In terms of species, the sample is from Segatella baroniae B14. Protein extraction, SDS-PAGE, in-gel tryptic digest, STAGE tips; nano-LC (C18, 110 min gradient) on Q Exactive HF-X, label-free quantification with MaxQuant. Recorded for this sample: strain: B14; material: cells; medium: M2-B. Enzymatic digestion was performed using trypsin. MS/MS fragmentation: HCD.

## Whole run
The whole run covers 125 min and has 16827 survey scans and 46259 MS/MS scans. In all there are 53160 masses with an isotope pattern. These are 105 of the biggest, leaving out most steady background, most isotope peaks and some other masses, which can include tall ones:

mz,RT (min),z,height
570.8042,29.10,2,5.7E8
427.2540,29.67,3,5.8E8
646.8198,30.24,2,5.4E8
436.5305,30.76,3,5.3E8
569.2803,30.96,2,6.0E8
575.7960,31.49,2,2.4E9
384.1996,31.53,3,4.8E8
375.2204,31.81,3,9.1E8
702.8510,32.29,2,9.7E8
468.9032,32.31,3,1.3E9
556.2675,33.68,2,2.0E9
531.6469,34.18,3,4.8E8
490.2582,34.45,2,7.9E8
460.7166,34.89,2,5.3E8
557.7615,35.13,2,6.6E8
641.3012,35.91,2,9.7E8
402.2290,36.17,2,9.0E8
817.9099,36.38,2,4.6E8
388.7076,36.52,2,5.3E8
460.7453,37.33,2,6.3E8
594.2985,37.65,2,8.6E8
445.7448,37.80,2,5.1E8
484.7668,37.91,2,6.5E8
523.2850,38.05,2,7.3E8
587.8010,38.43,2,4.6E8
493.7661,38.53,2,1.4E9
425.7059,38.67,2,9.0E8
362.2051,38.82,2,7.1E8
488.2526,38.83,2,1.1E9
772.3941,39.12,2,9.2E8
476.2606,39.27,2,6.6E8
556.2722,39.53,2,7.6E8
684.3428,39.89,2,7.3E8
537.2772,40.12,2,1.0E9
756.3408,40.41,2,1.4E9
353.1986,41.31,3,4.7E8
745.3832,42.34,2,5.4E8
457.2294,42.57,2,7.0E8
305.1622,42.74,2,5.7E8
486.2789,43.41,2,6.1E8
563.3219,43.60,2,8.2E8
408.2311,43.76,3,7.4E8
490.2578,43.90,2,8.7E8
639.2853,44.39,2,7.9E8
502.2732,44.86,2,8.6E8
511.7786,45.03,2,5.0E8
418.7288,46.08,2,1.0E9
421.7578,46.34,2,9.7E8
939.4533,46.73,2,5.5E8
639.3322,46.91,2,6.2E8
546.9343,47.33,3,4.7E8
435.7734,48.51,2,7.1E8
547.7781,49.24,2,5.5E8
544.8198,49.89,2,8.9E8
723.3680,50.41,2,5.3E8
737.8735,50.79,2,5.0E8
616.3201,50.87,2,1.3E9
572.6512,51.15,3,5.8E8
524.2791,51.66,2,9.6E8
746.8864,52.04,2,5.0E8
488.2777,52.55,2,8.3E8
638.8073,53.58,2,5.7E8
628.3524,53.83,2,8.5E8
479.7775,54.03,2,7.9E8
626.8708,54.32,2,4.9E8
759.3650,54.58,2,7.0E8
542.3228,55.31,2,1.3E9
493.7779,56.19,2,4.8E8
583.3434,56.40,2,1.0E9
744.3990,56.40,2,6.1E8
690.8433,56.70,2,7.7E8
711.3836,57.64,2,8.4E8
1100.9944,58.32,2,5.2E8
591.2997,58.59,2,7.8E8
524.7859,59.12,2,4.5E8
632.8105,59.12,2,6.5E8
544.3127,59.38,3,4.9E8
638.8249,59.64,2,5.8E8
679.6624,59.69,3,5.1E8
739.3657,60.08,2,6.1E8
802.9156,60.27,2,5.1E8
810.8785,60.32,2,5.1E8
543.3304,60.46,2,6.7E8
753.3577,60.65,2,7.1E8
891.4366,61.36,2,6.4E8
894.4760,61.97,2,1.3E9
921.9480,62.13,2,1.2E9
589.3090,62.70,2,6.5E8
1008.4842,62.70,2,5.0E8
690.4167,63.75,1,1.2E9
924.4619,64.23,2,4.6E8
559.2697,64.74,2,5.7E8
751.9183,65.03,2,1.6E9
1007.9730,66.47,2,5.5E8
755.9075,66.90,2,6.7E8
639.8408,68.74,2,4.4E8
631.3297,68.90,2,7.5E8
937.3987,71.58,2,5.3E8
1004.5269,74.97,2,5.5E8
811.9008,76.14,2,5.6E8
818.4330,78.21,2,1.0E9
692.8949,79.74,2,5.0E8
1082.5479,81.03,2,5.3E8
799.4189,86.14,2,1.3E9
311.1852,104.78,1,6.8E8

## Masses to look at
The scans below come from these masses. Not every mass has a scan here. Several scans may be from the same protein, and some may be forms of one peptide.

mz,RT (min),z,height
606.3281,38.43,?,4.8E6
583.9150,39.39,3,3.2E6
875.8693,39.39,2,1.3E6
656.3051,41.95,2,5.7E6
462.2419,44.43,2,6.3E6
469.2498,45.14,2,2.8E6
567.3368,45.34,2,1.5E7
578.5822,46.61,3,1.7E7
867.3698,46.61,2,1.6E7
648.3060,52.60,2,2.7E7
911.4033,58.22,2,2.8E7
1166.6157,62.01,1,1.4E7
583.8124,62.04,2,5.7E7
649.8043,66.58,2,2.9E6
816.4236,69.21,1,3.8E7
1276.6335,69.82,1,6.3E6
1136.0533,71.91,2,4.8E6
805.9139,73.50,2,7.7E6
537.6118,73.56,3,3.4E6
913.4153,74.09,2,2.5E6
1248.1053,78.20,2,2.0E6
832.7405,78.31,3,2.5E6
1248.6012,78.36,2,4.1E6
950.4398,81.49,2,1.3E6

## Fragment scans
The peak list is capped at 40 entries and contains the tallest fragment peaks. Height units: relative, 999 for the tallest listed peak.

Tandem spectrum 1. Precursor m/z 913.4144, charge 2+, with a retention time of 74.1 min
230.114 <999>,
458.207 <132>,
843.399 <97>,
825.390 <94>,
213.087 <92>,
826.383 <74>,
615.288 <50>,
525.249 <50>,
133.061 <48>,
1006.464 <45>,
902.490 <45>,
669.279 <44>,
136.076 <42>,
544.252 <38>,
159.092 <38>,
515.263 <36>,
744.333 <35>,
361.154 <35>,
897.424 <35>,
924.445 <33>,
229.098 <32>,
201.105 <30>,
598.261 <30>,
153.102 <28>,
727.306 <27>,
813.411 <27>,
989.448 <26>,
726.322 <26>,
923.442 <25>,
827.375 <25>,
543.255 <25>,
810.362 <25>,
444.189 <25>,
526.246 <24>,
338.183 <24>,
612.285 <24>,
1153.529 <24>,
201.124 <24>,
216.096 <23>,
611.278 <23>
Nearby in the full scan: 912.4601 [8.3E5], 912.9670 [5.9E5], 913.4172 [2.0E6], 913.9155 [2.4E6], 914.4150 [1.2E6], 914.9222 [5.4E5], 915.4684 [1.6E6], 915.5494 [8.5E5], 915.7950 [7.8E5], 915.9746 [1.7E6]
Match: EVAGWSNVYFSQPMPN
P(correct): 99%
From: Endoglucanase E (PBR_1985, D8DWF3, Segatella baroniae)
Identified fragments: [(133.061, "y1"), (136.076, "immonium Y"), (159.092, "immonium W"), (201.105, "int(PM-28)"), (201.124, "a2"), (213.087, "y2-17"), (216.096, "int(SQ)"), (229.098, "int(PM)"), (230.114, "y2"), (361.154, "y3"), (444.189, "int(SQPM)"), (458.207, "y4"), (515.263, "a5"), (525.249, "b5-18"), (543.255, "b5"), (726.322, "b7-18"), (727.306, "b7-17"), (744.333, "b7"), (825.390, "b8-18"), (843.399, "b8"), (1006.464, "b9"), (1153.529, "b10")]

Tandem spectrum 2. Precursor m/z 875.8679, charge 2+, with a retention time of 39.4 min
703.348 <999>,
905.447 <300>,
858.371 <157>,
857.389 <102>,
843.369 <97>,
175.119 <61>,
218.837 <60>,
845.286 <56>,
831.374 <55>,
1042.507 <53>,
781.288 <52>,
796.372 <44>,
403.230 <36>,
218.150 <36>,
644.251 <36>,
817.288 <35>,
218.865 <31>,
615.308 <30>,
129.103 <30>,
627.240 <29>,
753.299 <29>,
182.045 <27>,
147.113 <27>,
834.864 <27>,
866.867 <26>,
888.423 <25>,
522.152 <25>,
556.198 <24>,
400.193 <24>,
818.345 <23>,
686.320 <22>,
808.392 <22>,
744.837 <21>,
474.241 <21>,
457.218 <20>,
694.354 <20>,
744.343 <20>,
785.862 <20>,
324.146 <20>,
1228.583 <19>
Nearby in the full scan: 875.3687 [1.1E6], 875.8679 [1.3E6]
Match: DM[Oxidation]GSDWHPNYQGQAK via the M+1 peak
P(correct): 99%
From: Endoglucanase E (PBR_1985, D8DWF3, Segatella baroniae)
Identified fragments: [(129.103, "y1-18"), (147.113, "y1"), (218.150, "y2"), (403.230, "y4"), (522.152, "b5"), (694.354, "y6"), (744.343, "y13^2"), (781.288, "b7-64"), (808.392, "y7"), (817.288, "a7"), (843.369, "parent-64^2"), (845.286, "b7"), (866.867, "parent-17^2"), (888.423, "y8-17"), (905.447, "y8"), (1042.507, "y9"), (1228.583, "y10")]

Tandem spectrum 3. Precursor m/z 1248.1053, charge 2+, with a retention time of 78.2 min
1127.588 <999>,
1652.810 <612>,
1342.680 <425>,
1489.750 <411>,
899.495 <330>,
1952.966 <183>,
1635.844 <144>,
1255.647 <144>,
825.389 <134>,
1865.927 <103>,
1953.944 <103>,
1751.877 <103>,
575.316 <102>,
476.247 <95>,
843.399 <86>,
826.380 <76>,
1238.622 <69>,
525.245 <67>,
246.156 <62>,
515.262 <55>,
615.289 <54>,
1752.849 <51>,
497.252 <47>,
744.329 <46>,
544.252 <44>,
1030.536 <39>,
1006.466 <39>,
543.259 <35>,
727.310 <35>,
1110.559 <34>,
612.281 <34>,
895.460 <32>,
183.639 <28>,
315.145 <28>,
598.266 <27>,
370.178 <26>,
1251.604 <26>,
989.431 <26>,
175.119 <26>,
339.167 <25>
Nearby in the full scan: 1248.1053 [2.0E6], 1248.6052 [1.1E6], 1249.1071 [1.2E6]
Relative to scan 1, the neutral mass is about 669.38 Da heavier. Recurring here: scan 1's b5, b7, b8 and b9. Shifted by that mass: that scan's y2 to 899.495 (y8 here), y3 to 1030.536 (y9 here), y4 to 1127.588 (y10 here).
Match: EVAGWSNVYFSQPMPNIVTEAR
P(correct): 99%
From: Endoglucanase E (PBR_1985, D8DWF3, Segatella baroniae)
Identified fragments: [(175.119, "y1"), (246.156, "y2"), (315.145, "int(AGW)"), (339.167, "b4-18"), (476.247, "y4"), (515.262, "a5"), (525.245, "b5-18"), (543.259, "b5"), (575.316, "y5"), (612.281, "b6-18"), (727.310, "b7-17"), (744.329, "b7"), (825.389, "b8-18"), (826.380, "b8-17"), (843.399, "b8"), (899.495, "y8"), (989.431, "b9-17"), (1006.466, "b9"), (1030.536, "y9"), (1110.559, "y10-17"), (1127.588, "y10"), (1238.622, "y11-17"), (1255.647, "y11"), (1342.680, "y12"), (1489.750, "y13"), (1652.810, "y14"), (1751.877, "y15"), (1865.927, "y16"), (1952.966, "y17")]

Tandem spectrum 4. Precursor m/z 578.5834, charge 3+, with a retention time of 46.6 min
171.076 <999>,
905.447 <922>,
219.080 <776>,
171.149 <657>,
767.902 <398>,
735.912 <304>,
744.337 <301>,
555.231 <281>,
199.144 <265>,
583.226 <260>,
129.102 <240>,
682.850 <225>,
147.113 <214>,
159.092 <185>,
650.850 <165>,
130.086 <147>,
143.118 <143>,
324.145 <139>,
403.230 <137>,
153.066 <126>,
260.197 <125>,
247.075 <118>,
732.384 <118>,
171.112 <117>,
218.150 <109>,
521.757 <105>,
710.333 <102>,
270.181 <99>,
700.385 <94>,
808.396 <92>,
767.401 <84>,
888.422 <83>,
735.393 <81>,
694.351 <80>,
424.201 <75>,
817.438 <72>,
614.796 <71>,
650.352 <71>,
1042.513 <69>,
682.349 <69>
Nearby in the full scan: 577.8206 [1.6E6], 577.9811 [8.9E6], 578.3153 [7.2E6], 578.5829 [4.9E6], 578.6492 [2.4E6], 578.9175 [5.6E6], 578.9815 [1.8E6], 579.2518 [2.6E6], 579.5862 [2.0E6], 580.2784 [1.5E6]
Match: DMGSDWHPNYQGQAK
P(correct): 99%
From: Endoglucanase E (PBR_1985, D8DWF3, Segatella baroniae)
Identified fragments: [(129.102, "y1-18"), (130.086, "y1-17"), (147.113, "y1"), (159.092, "immonium W"), (218.150, "y2"), (219.080, "a2"), (247.075, "b2"), (403.230, "y4"), (521.757, "y9^2"), (614.796, "y10^2"), (694.351, "y6"), (744.337, "y13^2"), (808.396, "y7"), (888.422, "y8-17"), (905.447, "y8"), (1042.513, "y9")]

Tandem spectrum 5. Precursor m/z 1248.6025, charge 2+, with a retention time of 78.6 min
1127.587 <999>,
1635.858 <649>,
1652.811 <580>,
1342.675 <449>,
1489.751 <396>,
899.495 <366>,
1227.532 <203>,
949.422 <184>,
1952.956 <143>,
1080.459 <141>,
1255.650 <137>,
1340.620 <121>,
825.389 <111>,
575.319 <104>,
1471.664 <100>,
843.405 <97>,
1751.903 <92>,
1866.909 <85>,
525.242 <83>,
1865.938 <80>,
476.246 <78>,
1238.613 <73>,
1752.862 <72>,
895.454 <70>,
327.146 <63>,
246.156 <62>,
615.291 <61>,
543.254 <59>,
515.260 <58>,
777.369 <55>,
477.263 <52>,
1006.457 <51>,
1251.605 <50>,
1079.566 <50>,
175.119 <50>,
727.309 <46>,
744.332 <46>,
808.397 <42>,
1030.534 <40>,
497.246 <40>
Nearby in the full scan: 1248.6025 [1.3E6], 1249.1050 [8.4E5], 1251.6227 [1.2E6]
Match: EVAGWSNVYFSQPMPNIVTEAR via the M+1 peak
P(correct): 99%
From: Endoglucanase E (PBR_1985, D8DWF3, Segatella baroniae)
Identified fragments: [(175.119, "y1"), (246.156, "y2"), (476.246, "y4"), (515.260, "a5"), (525.242, "b5-18"), (543.254, "b5"), (575.319, "y5"), (727.309, "b7-17"), (744.332, "b7"), (825.389, "b8-18"), (843.405, "b8"), (899.495, "y8"), (1006.457, "b9"), (1030.534, "y9"), (1127.587, "y10"), (1238.613, "y11-17"), (1255.650, "y11"), (1342.675, "y12"), (1489.751, "y13"), (1652.811, "y14"), (1751.903, "y15"), (1865.938, "y16"), (1952.956, "y17")]

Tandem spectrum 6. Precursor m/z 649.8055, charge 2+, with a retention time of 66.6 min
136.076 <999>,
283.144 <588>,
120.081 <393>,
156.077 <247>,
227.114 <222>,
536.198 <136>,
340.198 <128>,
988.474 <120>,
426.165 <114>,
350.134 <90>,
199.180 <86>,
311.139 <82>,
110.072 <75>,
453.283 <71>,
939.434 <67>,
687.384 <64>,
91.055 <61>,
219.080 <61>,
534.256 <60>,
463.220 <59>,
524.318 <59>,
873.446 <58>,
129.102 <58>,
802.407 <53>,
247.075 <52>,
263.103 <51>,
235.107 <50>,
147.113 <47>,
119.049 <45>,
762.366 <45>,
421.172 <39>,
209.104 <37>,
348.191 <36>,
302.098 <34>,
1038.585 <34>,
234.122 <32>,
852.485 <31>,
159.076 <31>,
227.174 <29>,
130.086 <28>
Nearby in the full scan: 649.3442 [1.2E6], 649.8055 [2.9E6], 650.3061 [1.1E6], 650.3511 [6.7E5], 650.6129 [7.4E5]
Match: YFDADYALIAH
P(correct): 99%
From: Endoglucanase E (PBR_1985, D8DWF3, Segatella baroniae)
Identified fragments: [(110.072, "immonium H"), (120.081, "immonium F"), (136.076, "immonium Y"), (156.077, "y1"), (199.180, "int(LI-28)"), (209.104, "y2-18"), (227.114, "y2"), (227.174, "int(LI)"), (235.107, "int(YA)"), (263.103, "int(FD)"), (283.144, "a2"), (302.098, "int(DAD)"), (311.139, "b2"), (340.198, "y3"), (348.191, "int(YAL)"), (350.134, "int(ADY)"), (421.172, "int(ADYA)"), (426.165, "b3"), (453.283, "y4"), (463.220, "int(DYAL)"), (524.318, "y5"), (687.384, "y6"), (802.407, "y7"), (873.446, "y8"), (988.474, "y9")]

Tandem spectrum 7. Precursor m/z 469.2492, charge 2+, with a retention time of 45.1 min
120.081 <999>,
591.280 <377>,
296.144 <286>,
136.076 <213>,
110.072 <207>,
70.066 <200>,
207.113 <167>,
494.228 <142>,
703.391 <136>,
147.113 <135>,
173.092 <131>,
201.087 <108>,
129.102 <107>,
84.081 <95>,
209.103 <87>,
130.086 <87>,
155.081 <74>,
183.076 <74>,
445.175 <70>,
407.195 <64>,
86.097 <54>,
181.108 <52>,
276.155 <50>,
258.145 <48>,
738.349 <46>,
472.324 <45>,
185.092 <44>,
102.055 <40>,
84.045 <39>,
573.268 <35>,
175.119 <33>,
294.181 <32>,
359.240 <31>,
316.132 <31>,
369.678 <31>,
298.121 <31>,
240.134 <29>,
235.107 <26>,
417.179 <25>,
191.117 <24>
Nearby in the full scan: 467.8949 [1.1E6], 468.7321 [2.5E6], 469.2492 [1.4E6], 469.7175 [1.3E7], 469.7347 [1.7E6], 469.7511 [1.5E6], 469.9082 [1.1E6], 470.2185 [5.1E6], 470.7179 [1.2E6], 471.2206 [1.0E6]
Match: AYGC[Propionamide]IIAR
P(correct): 60%
From: Endoglucanase E (PBR_1985, D8DWF3, Segatella baroniae), if the peptide is right
Identified fragments: [(86.097, "immonium L/I"), (136.076, "immonium Y"), (175.119, "y1"), (207.113, "a2"), (235.107, "b2"), (359.240, "y3"), (472.324, "y4"), (703.391, "y6")]

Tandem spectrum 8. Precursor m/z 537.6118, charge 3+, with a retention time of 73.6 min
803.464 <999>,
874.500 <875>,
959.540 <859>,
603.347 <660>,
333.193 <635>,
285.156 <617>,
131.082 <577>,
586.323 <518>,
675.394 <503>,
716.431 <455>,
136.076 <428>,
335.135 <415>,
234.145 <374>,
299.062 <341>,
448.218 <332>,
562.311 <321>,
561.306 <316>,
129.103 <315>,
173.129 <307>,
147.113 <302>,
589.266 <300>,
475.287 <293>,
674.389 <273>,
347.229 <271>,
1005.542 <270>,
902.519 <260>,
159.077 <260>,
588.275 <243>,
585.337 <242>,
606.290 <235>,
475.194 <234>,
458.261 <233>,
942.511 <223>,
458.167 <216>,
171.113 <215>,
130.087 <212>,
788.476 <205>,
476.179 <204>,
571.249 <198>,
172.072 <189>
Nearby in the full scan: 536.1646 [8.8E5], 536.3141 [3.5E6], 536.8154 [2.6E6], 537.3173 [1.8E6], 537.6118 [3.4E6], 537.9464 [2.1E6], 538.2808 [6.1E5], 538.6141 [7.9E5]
Match: SANGYLMASLQQLSK
P(correct): 99%
From: Endoglucanase E (PBR_1985, D8DWF3, Segatella baroniae)
Identified fragments: [(129.103, "y1-18"), (130.087, "y1-17"), (131.082, "a2"), (136.076, "immonium Y"), (147.113, "y1"), (159.077, "b2"), (172.072, "int(NG)"), (234.145, "y2"), (335.135, "int(NGY)"), (347.229, "y3"), (448.218, "int(NGYL)"), (458.261, "y4-17"), (475.194, "b5-18"), (475.287, "y4"), (476.179, "b5-17"), (585.337, "y5-18"), (586.323, "y5-17"), (588.275, "b6-18"), (589.266, "b6-17"), (603.347, "y5"), (606.290, "b6"), (716.431, "y6"), (803.464, "y7"), (874.500, "y8"), (1005.542, "y9")]

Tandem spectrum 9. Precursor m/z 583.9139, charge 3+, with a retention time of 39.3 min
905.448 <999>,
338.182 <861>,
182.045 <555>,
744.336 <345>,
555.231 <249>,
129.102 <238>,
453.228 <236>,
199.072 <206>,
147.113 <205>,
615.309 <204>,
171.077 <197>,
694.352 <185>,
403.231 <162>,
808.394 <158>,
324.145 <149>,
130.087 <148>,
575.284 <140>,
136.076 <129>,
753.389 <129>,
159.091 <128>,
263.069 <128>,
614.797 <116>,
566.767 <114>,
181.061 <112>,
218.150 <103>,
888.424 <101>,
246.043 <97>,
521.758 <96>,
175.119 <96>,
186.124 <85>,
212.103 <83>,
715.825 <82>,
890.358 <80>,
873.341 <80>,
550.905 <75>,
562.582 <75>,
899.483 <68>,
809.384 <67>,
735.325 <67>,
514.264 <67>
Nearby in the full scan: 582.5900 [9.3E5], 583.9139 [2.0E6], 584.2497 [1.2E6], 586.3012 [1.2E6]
Relative to scan 4, the neutral mass is about 15.99 Da heavier. Shared peaks include that scan's y2, y4, y6, y7, y8, y9^2, y10^2 and y13^2. Shifted by that mass: scan 4's b2 to 263.069.
Match: DM[Oxidation]GSDWHPNYQGQAK
P(correct): 99%
From: Endoglucanase E (PBR_1985, D8DWF3, Segatella baroniae)
Identified fragments: [(129.102, "y1-18"), (130.087, "y1-17"), (136.076, "immonium Y"), (147.113, "y1"), (159.091, "immonium W"), (199.072, "b2-64"), (212.103, "int(PN)"), (218.150, "y2"), (263.069, "b2"), (324.145, "int(WH)"), (403.231, "y4"), (453.228, "y8^2"), (514.264, "y5-17"), (521.758, "y9^2"), (562.582, "parent-64^3"), (614.797, "y10^2"), (694.352, "y6"), (715.825, "y12^2"), (735.325, "y13-18^2"), (744.336, "y13^2"), (808.394, "y7"), (888.424, "y8-17"), (905.448, "y8")]

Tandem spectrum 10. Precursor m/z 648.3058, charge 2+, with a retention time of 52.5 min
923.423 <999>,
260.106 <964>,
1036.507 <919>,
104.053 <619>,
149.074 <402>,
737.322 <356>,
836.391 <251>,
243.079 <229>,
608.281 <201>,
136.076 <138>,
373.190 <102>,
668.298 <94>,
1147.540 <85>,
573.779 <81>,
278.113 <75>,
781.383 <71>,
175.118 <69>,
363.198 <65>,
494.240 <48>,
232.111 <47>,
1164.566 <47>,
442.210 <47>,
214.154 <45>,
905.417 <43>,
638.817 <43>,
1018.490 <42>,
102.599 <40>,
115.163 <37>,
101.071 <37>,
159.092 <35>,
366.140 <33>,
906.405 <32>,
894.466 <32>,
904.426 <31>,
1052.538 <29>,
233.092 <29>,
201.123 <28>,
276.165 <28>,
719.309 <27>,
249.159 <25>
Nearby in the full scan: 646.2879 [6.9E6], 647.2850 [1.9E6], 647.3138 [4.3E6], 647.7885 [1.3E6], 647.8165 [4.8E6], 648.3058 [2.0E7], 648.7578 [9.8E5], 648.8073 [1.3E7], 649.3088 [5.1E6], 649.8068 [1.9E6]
Match: MQISVENMSTR
P(correct): 99%
From: Endoglucanase E (PBR_1985, D8DWF3, Segatella baroniae)
Identified fragments: [(101.071, "immonium Q"), (104.053, "immonium M"), (175.118, "y1"), (201.123, "int(IS)"), (232.111, "a2"), (243.079, "b2-17"), (260.106, "b2"), (276.165, "y2"), (363.198, "y3"), (373.190, "b3"), (442.210, "b4-18"), (494.240, "y4"), (573.779, "y10-18^2"), (608.281, "y5"), (719.309, "y6-18"), (737.322, "y6"), (836.391, "y7"), (905.417, "y8-18"), (906.405, "y8-17"), (923.423, "y8"), (1018.490, "y9-18"), (1036.507, "y9"), (1147.540, "y10-17"), (1164.566, "y10")]
Likely interfering peptide: QNGTIIGSDFSR (2+), giving y6 668.298, y7 781.383, y8 894.466, y10 1052.538

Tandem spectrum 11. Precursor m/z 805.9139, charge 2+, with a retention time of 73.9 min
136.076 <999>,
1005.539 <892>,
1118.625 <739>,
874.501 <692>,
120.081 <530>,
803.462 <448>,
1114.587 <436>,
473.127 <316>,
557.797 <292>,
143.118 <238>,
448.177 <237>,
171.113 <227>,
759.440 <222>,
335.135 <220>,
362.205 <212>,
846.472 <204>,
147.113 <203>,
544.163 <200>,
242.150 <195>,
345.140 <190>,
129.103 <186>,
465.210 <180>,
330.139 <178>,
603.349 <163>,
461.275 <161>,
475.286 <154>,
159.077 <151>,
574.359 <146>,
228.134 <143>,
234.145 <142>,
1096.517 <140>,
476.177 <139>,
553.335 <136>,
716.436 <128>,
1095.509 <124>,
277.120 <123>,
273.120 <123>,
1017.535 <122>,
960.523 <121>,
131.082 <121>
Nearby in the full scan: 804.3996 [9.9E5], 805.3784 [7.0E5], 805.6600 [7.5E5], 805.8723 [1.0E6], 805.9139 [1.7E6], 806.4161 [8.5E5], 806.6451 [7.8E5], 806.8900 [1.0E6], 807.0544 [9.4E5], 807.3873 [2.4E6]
The same neutral mass as scan 8, at another charge and at about the same time. The peaks in common include scan 8's y1, y2, y4, y5, y6, y7, y8 and y9.
Match: SANGYLMASLQQLSK
P(correct): 99%
From: Endoglucanase E (PBR_1985, D8DWF3, Segatella baroniae)
Identified fragments: [(129.103, "y1-18"), (131.082, "a2"), (136.076, "immonium Y"), (147.113, "y1"), (159.077, "b2"), (234.145, "y2"), (242.150, "int(LQ)"), (273.120, "b3"), (330.139, "b4"), (335.135, "int(NGY)"), (475.286, "y4"), (476.177, "b5-17"), (603.349, "y5"), (716.436, "y6"), (803.462, "y7"), (874.501, "y8"), (1005.539, "y9"), (1118.625, "y10")]

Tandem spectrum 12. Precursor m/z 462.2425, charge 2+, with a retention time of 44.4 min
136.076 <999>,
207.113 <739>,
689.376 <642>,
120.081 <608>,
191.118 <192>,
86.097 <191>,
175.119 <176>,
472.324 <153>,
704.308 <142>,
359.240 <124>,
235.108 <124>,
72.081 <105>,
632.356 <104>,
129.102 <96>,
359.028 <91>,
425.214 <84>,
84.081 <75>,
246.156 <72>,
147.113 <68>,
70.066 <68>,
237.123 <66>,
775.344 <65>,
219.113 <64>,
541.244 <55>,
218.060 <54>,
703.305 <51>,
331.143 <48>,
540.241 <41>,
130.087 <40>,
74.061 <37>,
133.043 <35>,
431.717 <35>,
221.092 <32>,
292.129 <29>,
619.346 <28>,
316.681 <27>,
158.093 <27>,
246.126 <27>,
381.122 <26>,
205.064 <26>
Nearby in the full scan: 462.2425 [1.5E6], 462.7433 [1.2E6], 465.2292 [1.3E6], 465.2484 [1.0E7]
Match: AYGC[Carbamidomethyl]IIAR
P(correct): 99%
From: Endoglucanase E (PBR_1985, D8DWF3, Segatella baroniae)
Identified fragments: [(86.097, "immonium L/I"), (133.043, "immonium C(cam)"), (136.076, "immonium Y"), (158.093, "y1-17"), (175.119, "y1"), (207.113, "a2"), (218.060, "int(GC[Carbamidomethyl])"), (221.092, "int(YG)"), (235.108, "b2"), (246.156, "y2"), (292.129, "b3"), (316.681, "y5^2"), (331.143, "int(GC[Carbamidomethyl]I)"), (359.240, "y3"), (381.122, "int(YGC[Carbamidomethyl])"), (472.324, "y4"), (632.356, "y5"), (689.376, "y6")]

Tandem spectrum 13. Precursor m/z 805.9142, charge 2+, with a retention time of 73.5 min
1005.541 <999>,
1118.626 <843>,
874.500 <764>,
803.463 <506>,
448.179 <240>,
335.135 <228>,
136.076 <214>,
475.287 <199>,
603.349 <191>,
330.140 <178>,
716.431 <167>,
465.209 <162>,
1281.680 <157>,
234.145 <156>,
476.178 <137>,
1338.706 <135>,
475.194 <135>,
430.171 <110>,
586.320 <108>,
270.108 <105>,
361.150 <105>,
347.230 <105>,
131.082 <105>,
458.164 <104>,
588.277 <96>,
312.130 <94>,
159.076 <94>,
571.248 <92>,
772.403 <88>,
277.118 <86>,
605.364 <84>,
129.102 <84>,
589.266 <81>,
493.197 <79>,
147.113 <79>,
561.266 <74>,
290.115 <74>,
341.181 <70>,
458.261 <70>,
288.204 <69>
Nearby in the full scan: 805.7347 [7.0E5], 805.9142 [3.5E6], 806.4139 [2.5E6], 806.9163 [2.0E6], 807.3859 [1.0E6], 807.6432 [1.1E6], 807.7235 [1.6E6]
The same neutral mass as scan 8, at another charge and at about the same time. The peaks in common include that scan's y2, y3, y4, y5, y6, y7, y8 and y9.
Match: SANGYLMASLQQLSK
P(correct): 99%
From: Endoglucanase E (PBR_1985, D8DWF3, Segatella baroniae)
Identified fragments: [(129.102, "y1-18"), (131.082, "a2"), (136.076, "immonium Y"), (147.113, "y1"), (159.076, "b2"), (234.145, "y2"), (290.115, "int(MAS)"), (312.130, "b4-18"), (330.140, "b4"), (335.135, "int(NGY)"), (347.230, "y3"), (458.261, "y4-17"), (475.194, "b5-18"), (475.287, "y4"), (476.178, "b5-17"), (586.320, "y5-17"), (588.277, "b6-18"), (589.266, "b6-17"), (603.349, "y5"), (716.431, "y6"), (803.463, "y7"), (874.500, "y8"), (1005.541, "y9"), (1118.626, "y10"), (1281.680, "y11"), (1338.706, "y12")]

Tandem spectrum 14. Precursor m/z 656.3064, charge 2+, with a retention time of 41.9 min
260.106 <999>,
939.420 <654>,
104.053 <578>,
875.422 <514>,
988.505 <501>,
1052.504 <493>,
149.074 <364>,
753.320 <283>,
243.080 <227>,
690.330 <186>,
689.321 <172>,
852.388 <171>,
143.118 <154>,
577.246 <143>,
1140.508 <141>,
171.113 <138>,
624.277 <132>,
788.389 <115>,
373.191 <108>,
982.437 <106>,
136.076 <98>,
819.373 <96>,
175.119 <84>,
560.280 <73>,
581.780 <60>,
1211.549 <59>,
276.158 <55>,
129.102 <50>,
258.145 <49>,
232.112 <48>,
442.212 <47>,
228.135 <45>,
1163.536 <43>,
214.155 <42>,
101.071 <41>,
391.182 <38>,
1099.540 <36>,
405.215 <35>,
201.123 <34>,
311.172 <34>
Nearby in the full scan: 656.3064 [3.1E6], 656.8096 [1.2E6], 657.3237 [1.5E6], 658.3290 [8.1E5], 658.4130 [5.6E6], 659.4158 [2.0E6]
Relative to scan 10, this peptide measures about 16.00 Da heavier. Recurring here: that scan's b2, b3 and y1. Moved by the same mass: scan 10's y5 to 624.277, y6 to 753.320, y7 to 852.388, y8 to 939.420, y9 to 1052.504.
Match: MQISVENM[Oxidation]STR
P(correct): 99%
From: Endoglucanase E (PBR_1985, D8DWF3, Segatella baroniae)
Identified fragments: [(101.071, "immonium Q"), (104.053, "immonium M"), (175.119, "y1"), (201.123, "int(IS)"), (232.112, "a2"), (243.080, "b2-17"), (260.106, "b2"), (373.191, "b3"), (442.212, "b4-18"), (560.280, "y5-64"), (581.780, "y10-18^2"), (624.277, "y5"), (689.321, "y6-64"), (753.320, "y6"), (788.389, "y7-64"), (852.388, "y7"), (875.422, "y8-64"), (939.420, "y8"), (988.505, "y9-64"), (1052.504, "y9"), (1163.536, "y10-17")]

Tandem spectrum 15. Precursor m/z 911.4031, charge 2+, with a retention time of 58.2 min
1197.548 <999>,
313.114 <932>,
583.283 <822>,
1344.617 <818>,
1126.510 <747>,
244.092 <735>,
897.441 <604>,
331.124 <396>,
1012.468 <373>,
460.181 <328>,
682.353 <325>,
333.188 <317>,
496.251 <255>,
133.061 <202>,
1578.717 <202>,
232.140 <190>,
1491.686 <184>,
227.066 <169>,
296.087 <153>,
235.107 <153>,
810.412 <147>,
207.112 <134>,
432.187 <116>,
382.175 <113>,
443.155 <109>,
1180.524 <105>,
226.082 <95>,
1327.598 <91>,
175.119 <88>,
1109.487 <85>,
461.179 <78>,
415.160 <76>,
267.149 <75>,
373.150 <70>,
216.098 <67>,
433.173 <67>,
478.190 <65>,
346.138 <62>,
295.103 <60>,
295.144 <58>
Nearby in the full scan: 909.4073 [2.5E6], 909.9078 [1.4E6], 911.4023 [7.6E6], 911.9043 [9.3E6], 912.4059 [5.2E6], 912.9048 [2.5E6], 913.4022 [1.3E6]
Match: DQSFFANDSQVSYTGR
P(correct): 99%
From: Endoglucanase E (PBR_1985, D8DWF3, Segatella baroniae)
Identified fragments: [(175.119, "y1"), (207.112, "int(SF-28)"), (216.098, "a2"), (226.082, "b2-18"), (227.066, "b2-17"), (232.140, "y2"), (235.107, "int(SF)"), (244.092, "b2"), (267.149, "int(FF-28)"), (295.144, "int(FF)"), (313.114, "b3-18"), (331.124, "b3"), (333.188, "y3"), (382.175, "int(SFF)"), (460.181, "b4-18"), (478.190, "b4"), (496.251, "y4"), (583.283, "y5"), (682.353, "y6"), (810.412, "y7"), (897.441, "y8"), (1012.468, "y9"), (1109.487, "y10-17"), (1126.510, "y10"), (1180.524, "y11-17"), (1197.548, "y11"), (1327.598, "y12-17"), (1344.617, "y12"), (1491.686, "y13"), (1578.717, "y14")]

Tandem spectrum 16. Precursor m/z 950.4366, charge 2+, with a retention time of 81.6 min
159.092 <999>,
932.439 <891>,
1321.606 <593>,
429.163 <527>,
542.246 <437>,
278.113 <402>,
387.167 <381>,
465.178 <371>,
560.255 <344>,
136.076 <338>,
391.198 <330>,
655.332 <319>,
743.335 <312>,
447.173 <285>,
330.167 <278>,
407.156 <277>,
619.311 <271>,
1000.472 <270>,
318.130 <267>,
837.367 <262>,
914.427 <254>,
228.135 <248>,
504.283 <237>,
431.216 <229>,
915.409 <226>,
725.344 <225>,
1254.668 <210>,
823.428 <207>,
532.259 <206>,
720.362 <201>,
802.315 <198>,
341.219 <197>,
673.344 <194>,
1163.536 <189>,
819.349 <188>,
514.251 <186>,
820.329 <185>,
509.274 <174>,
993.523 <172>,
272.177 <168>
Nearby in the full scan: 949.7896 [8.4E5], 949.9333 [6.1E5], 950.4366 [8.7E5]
Match: YDWIGTYFQTDFTGGK via the M+1 peak
P(correct): 90%
From: Endoglucanase E (PBR_1985, D8DWF3, Segatella baroniae)
Identified fragments: [(136.076, "immonium Y"), (159.092, "immonium W"), (465.178, "b3"), (509.274, "y5"), (560.255, "b4-18"), (725.344, "y7"), (1000.472, "y9"), (1163.536, "y10"), (1321.606, "y12")]

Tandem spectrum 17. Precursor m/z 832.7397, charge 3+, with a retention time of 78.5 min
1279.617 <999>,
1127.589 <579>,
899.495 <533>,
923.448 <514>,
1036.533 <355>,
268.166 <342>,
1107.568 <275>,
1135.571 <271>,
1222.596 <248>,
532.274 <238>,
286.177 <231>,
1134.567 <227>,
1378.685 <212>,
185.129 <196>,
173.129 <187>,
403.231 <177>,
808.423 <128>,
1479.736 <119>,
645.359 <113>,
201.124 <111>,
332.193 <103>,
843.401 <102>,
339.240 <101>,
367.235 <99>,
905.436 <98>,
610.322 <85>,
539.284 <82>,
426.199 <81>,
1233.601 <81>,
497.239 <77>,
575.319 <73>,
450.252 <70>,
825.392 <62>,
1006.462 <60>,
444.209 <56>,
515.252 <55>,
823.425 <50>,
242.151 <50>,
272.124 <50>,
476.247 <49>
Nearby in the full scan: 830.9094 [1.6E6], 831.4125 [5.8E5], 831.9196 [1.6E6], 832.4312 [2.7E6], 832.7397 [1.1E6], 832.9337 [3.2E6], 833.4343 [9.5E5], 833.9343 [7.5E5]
Match: EVAGWSNVYFSQPMPNIVTEAR via the M+1 peak
P(correct): 85%
From: Endoglucanase E (PBR_1985, D8DWF3, Segatella baroniae)
Identified fragments: [(201.124, "a2"), (450.252, "y8^2"), (476.247, "y4"), (497.239, "int(VYFS)"), (575.319, "y5"), (825.392, "b8-18"), (843.401, "b8"), (899.495, "y8"), (1006.462, "b9"), (1127.589, "y10")]

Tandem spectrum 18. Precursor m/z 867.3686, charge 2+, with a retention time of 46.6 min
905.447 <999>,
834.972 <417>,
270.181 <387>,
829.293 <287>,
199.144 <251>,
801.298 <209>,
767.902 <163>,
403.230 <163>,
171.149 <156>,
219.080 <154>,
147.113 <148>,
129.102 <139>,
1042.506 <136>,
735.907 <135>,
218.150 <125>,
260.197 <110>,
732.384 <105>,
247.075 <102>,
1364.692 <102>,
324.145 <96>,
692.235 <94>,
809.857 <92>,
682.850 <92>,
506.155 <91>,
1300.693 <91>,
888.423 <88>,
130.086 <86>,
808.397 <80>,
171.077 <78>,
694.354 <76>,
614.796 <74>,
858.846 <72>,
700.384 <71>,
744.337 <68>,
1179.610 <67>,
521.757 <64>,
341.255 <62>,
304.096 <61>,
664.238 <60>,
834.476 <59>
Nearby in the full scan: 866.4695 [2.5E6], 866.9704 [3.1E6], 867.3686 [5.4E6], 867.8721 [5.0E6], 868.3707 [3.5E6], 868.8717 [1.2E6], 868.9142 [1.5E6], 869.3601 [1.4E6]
Same neutral mass as scan 4, at another charge and at about the same time. Recurring here: that scan's y4, y6, y7, y8, y9, y9^2, y10^2 and y13^2.
Match: DMGSDWHPNYQGQAK
P(correct): 99%
From: Endoglucanase E (PBR_1985, D8DWF3, Segatella baroniae)
Identified fragments: [(129.102, "y1-18"), (130.086, "y1-17"), (147.113, "y1"), (218.150, "y2"), (219.080, "a2"), (247.075, "b2"), (304.096, "b3"), (324.145, "int(WH)"), (403.230, "y4"), (506.155, "b5"), (521.757, "y9^2"), (614.796, "y10^2"), (664.238, "a6"), (692.235, "b6"), (694.354, "y6"), (744.337, "y13^2"), (801.298, "a7"), (808.397, "y7"), (809.857, "y14^2"), (829.293, "b7"), (888.423, "y8-17"), (905.447, "y8"), (1042.506, "y9")]

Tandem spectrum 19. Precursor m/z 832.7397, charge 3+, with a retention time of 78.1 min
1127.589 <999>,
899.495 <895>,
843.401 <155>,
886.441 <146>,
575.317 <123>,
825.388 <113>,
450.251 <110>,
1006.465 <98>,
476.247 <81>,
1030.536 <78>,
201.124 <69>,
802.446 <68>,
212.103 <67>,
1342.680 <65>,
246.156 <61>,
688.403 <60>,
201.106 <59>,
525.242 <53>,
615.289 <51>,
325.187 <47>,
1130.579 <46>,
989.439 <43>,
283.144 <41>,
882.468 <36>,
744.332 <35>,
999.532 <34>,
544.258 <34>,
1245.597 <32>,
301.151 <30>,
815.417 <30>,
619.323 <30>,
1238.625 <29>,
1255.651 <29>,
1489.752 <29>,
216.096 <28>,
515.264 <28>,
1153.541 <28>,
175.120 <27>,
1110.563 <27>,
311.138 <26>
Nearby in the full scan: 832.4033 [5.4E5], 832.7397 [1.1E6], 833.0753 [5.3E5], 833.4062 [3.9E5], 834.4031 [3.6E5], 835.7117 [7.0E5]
Match: EVAGWSNVYFSQPMPNIVTEAR via the M+1 peak
P(correct): 99%
From: Endoglucanase E (PBR_1985, D8DWF3, Segatella baroniae)
Identified fragments: [(175.120, "y1"), (201.124, "a2"), (212.103, "int(PN)"), (216.096, "int(SQ)"), (246.156, "y2"), (283.144, "int(YF-28)"), (301.151, "int(SNV)"), (311.138, "int(YF)"), (325.187, "int(PNI)"), (450.251, "y8^2"), (476.247, "y4"), (525.242, "b5-18"), (575.317, "y5"), (619.323, "y11-18^2"), (688.403, "y6"), (744.332, "b7"), (802.446, "y7"), (825.388, "b8-18"), (843.401, "b8"), (882.468, "y8-17"), (899.495, "y8"), (989.439, "b9-17"), (1006.465, "b9"), (1030.536, "y9"), (1110.563, "y10-17"), (1127.589, "y10"), (1153.541, "b10"), (1238.625, "y11-17"), (1255.651, "y11"), (1342.680, "y12"), (1489.752, "y13")]

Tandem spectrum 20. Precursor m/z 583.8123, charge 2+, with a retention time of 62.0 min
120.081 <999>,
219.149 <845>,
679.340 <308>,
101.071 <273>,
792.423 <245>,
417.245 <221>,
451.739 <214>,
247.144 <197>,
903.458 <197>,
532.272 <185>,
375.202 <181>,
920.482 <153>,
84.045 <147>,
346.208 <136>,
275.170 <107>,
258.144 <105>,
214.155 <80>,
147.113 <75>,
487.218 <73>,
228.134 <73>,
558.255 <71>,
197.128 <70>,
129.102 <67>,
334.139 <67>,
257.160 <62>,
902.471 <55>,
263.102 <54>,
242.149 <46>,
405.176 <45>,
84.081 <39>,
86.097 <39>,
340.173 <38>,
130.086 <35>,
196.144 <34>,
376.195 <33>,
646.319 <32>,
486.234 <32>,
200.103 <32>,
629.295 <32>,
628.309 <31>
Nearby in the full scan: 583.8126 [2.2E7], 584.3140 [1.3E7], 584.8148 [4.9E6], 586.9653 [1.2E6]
Match: FVQLFDAAQK
P(correct): 99%
From: Endoglucanase E (PBR_1985, D8DWF3, Segatella baroniae)
Identified fragments: [(84.045, "immonium Q-17"), (84.081, "immonium K-17"), (86.097, "immonium L/I"), (101.071, "immonium Q"), (120.081, "immonium F"), (129.102, "y1-18"), (130.086, "y1-17"), (147.113, "y1"), (200.103, "int(AQ)"), (214.155, "int(QL-28)"), (219.149, "a2"), (228.134, "int(VQ)"), (242.149, "int(QL)"), (247.144, "b2"), (257.160, "y2-18"), (258.144, "y2-17"), (263.102, "int(FD)"), (275.170, "y2"), (334.139, "int(FDA)"), (340.173, "y6^2"), (346.208, "y3"), (375.202, "b3"), (405.176, "int(FDAA)"), (417.245, "y4"), (451.739, "y8-18^2"), (532.272, "y5"), (679.340, "y6"), (792.423, "y7"), (902.471, "y8-18"), (903.458, "y8-17"), (920.482, "y8")]

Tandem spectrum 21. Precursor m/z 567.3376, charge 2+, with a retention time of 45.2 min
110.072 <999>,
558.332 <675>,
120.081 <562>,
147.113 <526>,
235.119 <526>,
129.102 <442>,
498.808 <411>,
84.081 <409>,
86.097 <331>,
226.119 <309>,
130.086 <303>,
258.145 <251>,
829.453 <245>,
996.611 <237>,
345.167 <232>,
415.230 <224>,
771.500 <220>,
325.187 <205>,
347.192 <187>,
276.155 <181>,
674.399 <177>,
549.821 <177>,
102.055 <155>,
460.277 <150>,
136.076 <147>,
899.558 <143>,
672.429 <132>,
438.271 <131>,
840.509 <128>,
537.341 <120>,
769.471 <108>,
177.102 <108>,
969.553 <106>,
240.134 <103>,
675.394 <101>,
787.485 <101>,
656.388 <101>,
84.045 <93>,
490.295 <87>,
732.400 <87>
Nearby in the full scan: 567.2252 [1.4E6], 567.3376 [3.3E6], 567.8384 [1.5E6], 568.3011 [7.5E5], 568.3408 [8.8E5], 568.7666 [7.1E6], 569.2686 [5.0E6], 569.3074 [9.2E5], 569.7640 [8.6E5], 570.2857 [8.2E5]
Match: HPQVIVLAEK
P(correct): 99%
From: Endoglucanase E (PBR_1985, D8DWF3, Segatella baroniae)
Identified fragments: [(84.045, "immonium E-18"), (84.081, "immonium K-17"), (86.097, "immonium L/I"), (102.055, "immonium E"), (110.072, "immonium H"), (129.102, "y1-18"), (130.086, "y1-17"), (147.113, "y1"), (226.119, "int(PQ)"), (235.119, "b2"), (258.145, "y2-18"), (276.155, "y2"), (325.187, "int(PQV)"), (345.167, "b3-18"), (347.192, "y3"), (438.271, "int(PQVI)"), (460.277, "y4"), (490.295, "y9-17^2"), (498.808, "y9^2"), (537.341, "int(PQVIV)"), (558.332, "parent-18^2"), (656.388, "b6-18"), (672.429, "y6"), (674.399, "b6"), (769.471, "b7-18"), (771.500, "y7"), (787.485, "b7"), (840.509, "b8-18"), (899.558, "y8"), (969.553, "b9-18"), (996.611, "y9")]

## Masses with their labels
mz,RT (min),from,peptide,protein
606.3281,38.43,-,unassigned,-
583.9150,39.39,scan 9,DM[Oxidation]GSDWHPNYQGQAK,Endoglucanase E (D8DWF3)
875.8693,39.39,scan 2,DM[Oxidation]GSDWHPNYQGQAK via the M+1 peak,Endoglucanase E (D8DWF3)
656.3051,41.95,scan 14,MQISVENM[Oxidation]STR,Endoglucanase E (D8DWF3)
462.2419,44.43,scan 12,AYGC[Carbamidomethyl]IIAR,Endoglucanase E (D8DWF3)
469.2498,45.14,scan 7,AYGC[Propionamide]IIAR (uncertain),"Endoglucanase E (D8DWF3), if the peptide is right"
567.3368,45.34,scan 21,HPQVIVLAEK,Endoglucanase E (D8DWF3)
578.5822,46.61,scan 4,DMGSDWHPNYQGQAK,Endoglucanase E (D8DWF3)
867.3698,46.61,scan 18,DMGSDWHPNYQGQAK,Endoglucanase E (D8DWF3)
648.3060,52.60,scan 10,MQISVENMSTR,Endoglucanase E (D8DWF3)
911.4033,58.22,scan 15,DQSFFANDSQVSYTGR,Endoglucanase E (D8DWF3)
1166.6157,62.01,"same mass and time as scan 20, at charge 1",FVQLFDAAQK,Endoglucanase E (D8DWF3)
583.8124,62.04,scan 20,FVQLFDAAQK,Endoglucanase E (D8DWF3)
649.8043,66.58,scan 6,YFDADYALIAH,Endoglucanase E (D8DWF3)
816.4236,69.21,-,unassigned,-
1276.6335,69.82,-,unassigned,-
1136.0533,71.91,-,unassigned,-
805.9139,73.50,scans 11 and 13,SANGYLMASLQQLSK,Endoglucanase E (D8DWF3)
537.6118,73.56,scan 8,SANGYLMASLQQLSK,Endoglucanase E (D8DWF3)
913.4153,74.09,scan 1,EVAGWSNVYFSQPMPN,Endoglucanase E (D8DWF3)
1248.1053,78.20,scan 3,EVAGWSNVYFSQPMPNIVTEAR,Endoglucanase E (D8DWF3)
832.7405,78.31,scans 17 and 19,EVAGWSNVYFSQPMPNIVTEAR via the M+1 peak,Endoglucanase E (D8DWF3)
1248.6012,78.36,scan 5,EVAGWSNVYFSQPMPNIVTEAR via the M+1 peak,Endoglucanase E (D8DWF3)
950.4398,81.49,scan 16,YDWIGTYFQTDFTGGK via the M+1 peak,Endoglucanase E (D8DWF3)

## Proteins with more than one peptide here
- Scans 1, 2, 3, 4, 5, 6, 8, 9, 10, 11, 12, 13, 14, 15, 16, 17, 18, 19, 20 and 21: 11 peptides of Endoglucanase E (PBR_1985, D8DWF3, Segatella baroniae). These scans cover residues 21-36, 47-62, 93-102, 178-196, 209-229 and 289-340 of its 365 residues. Scan 7 may belong here too.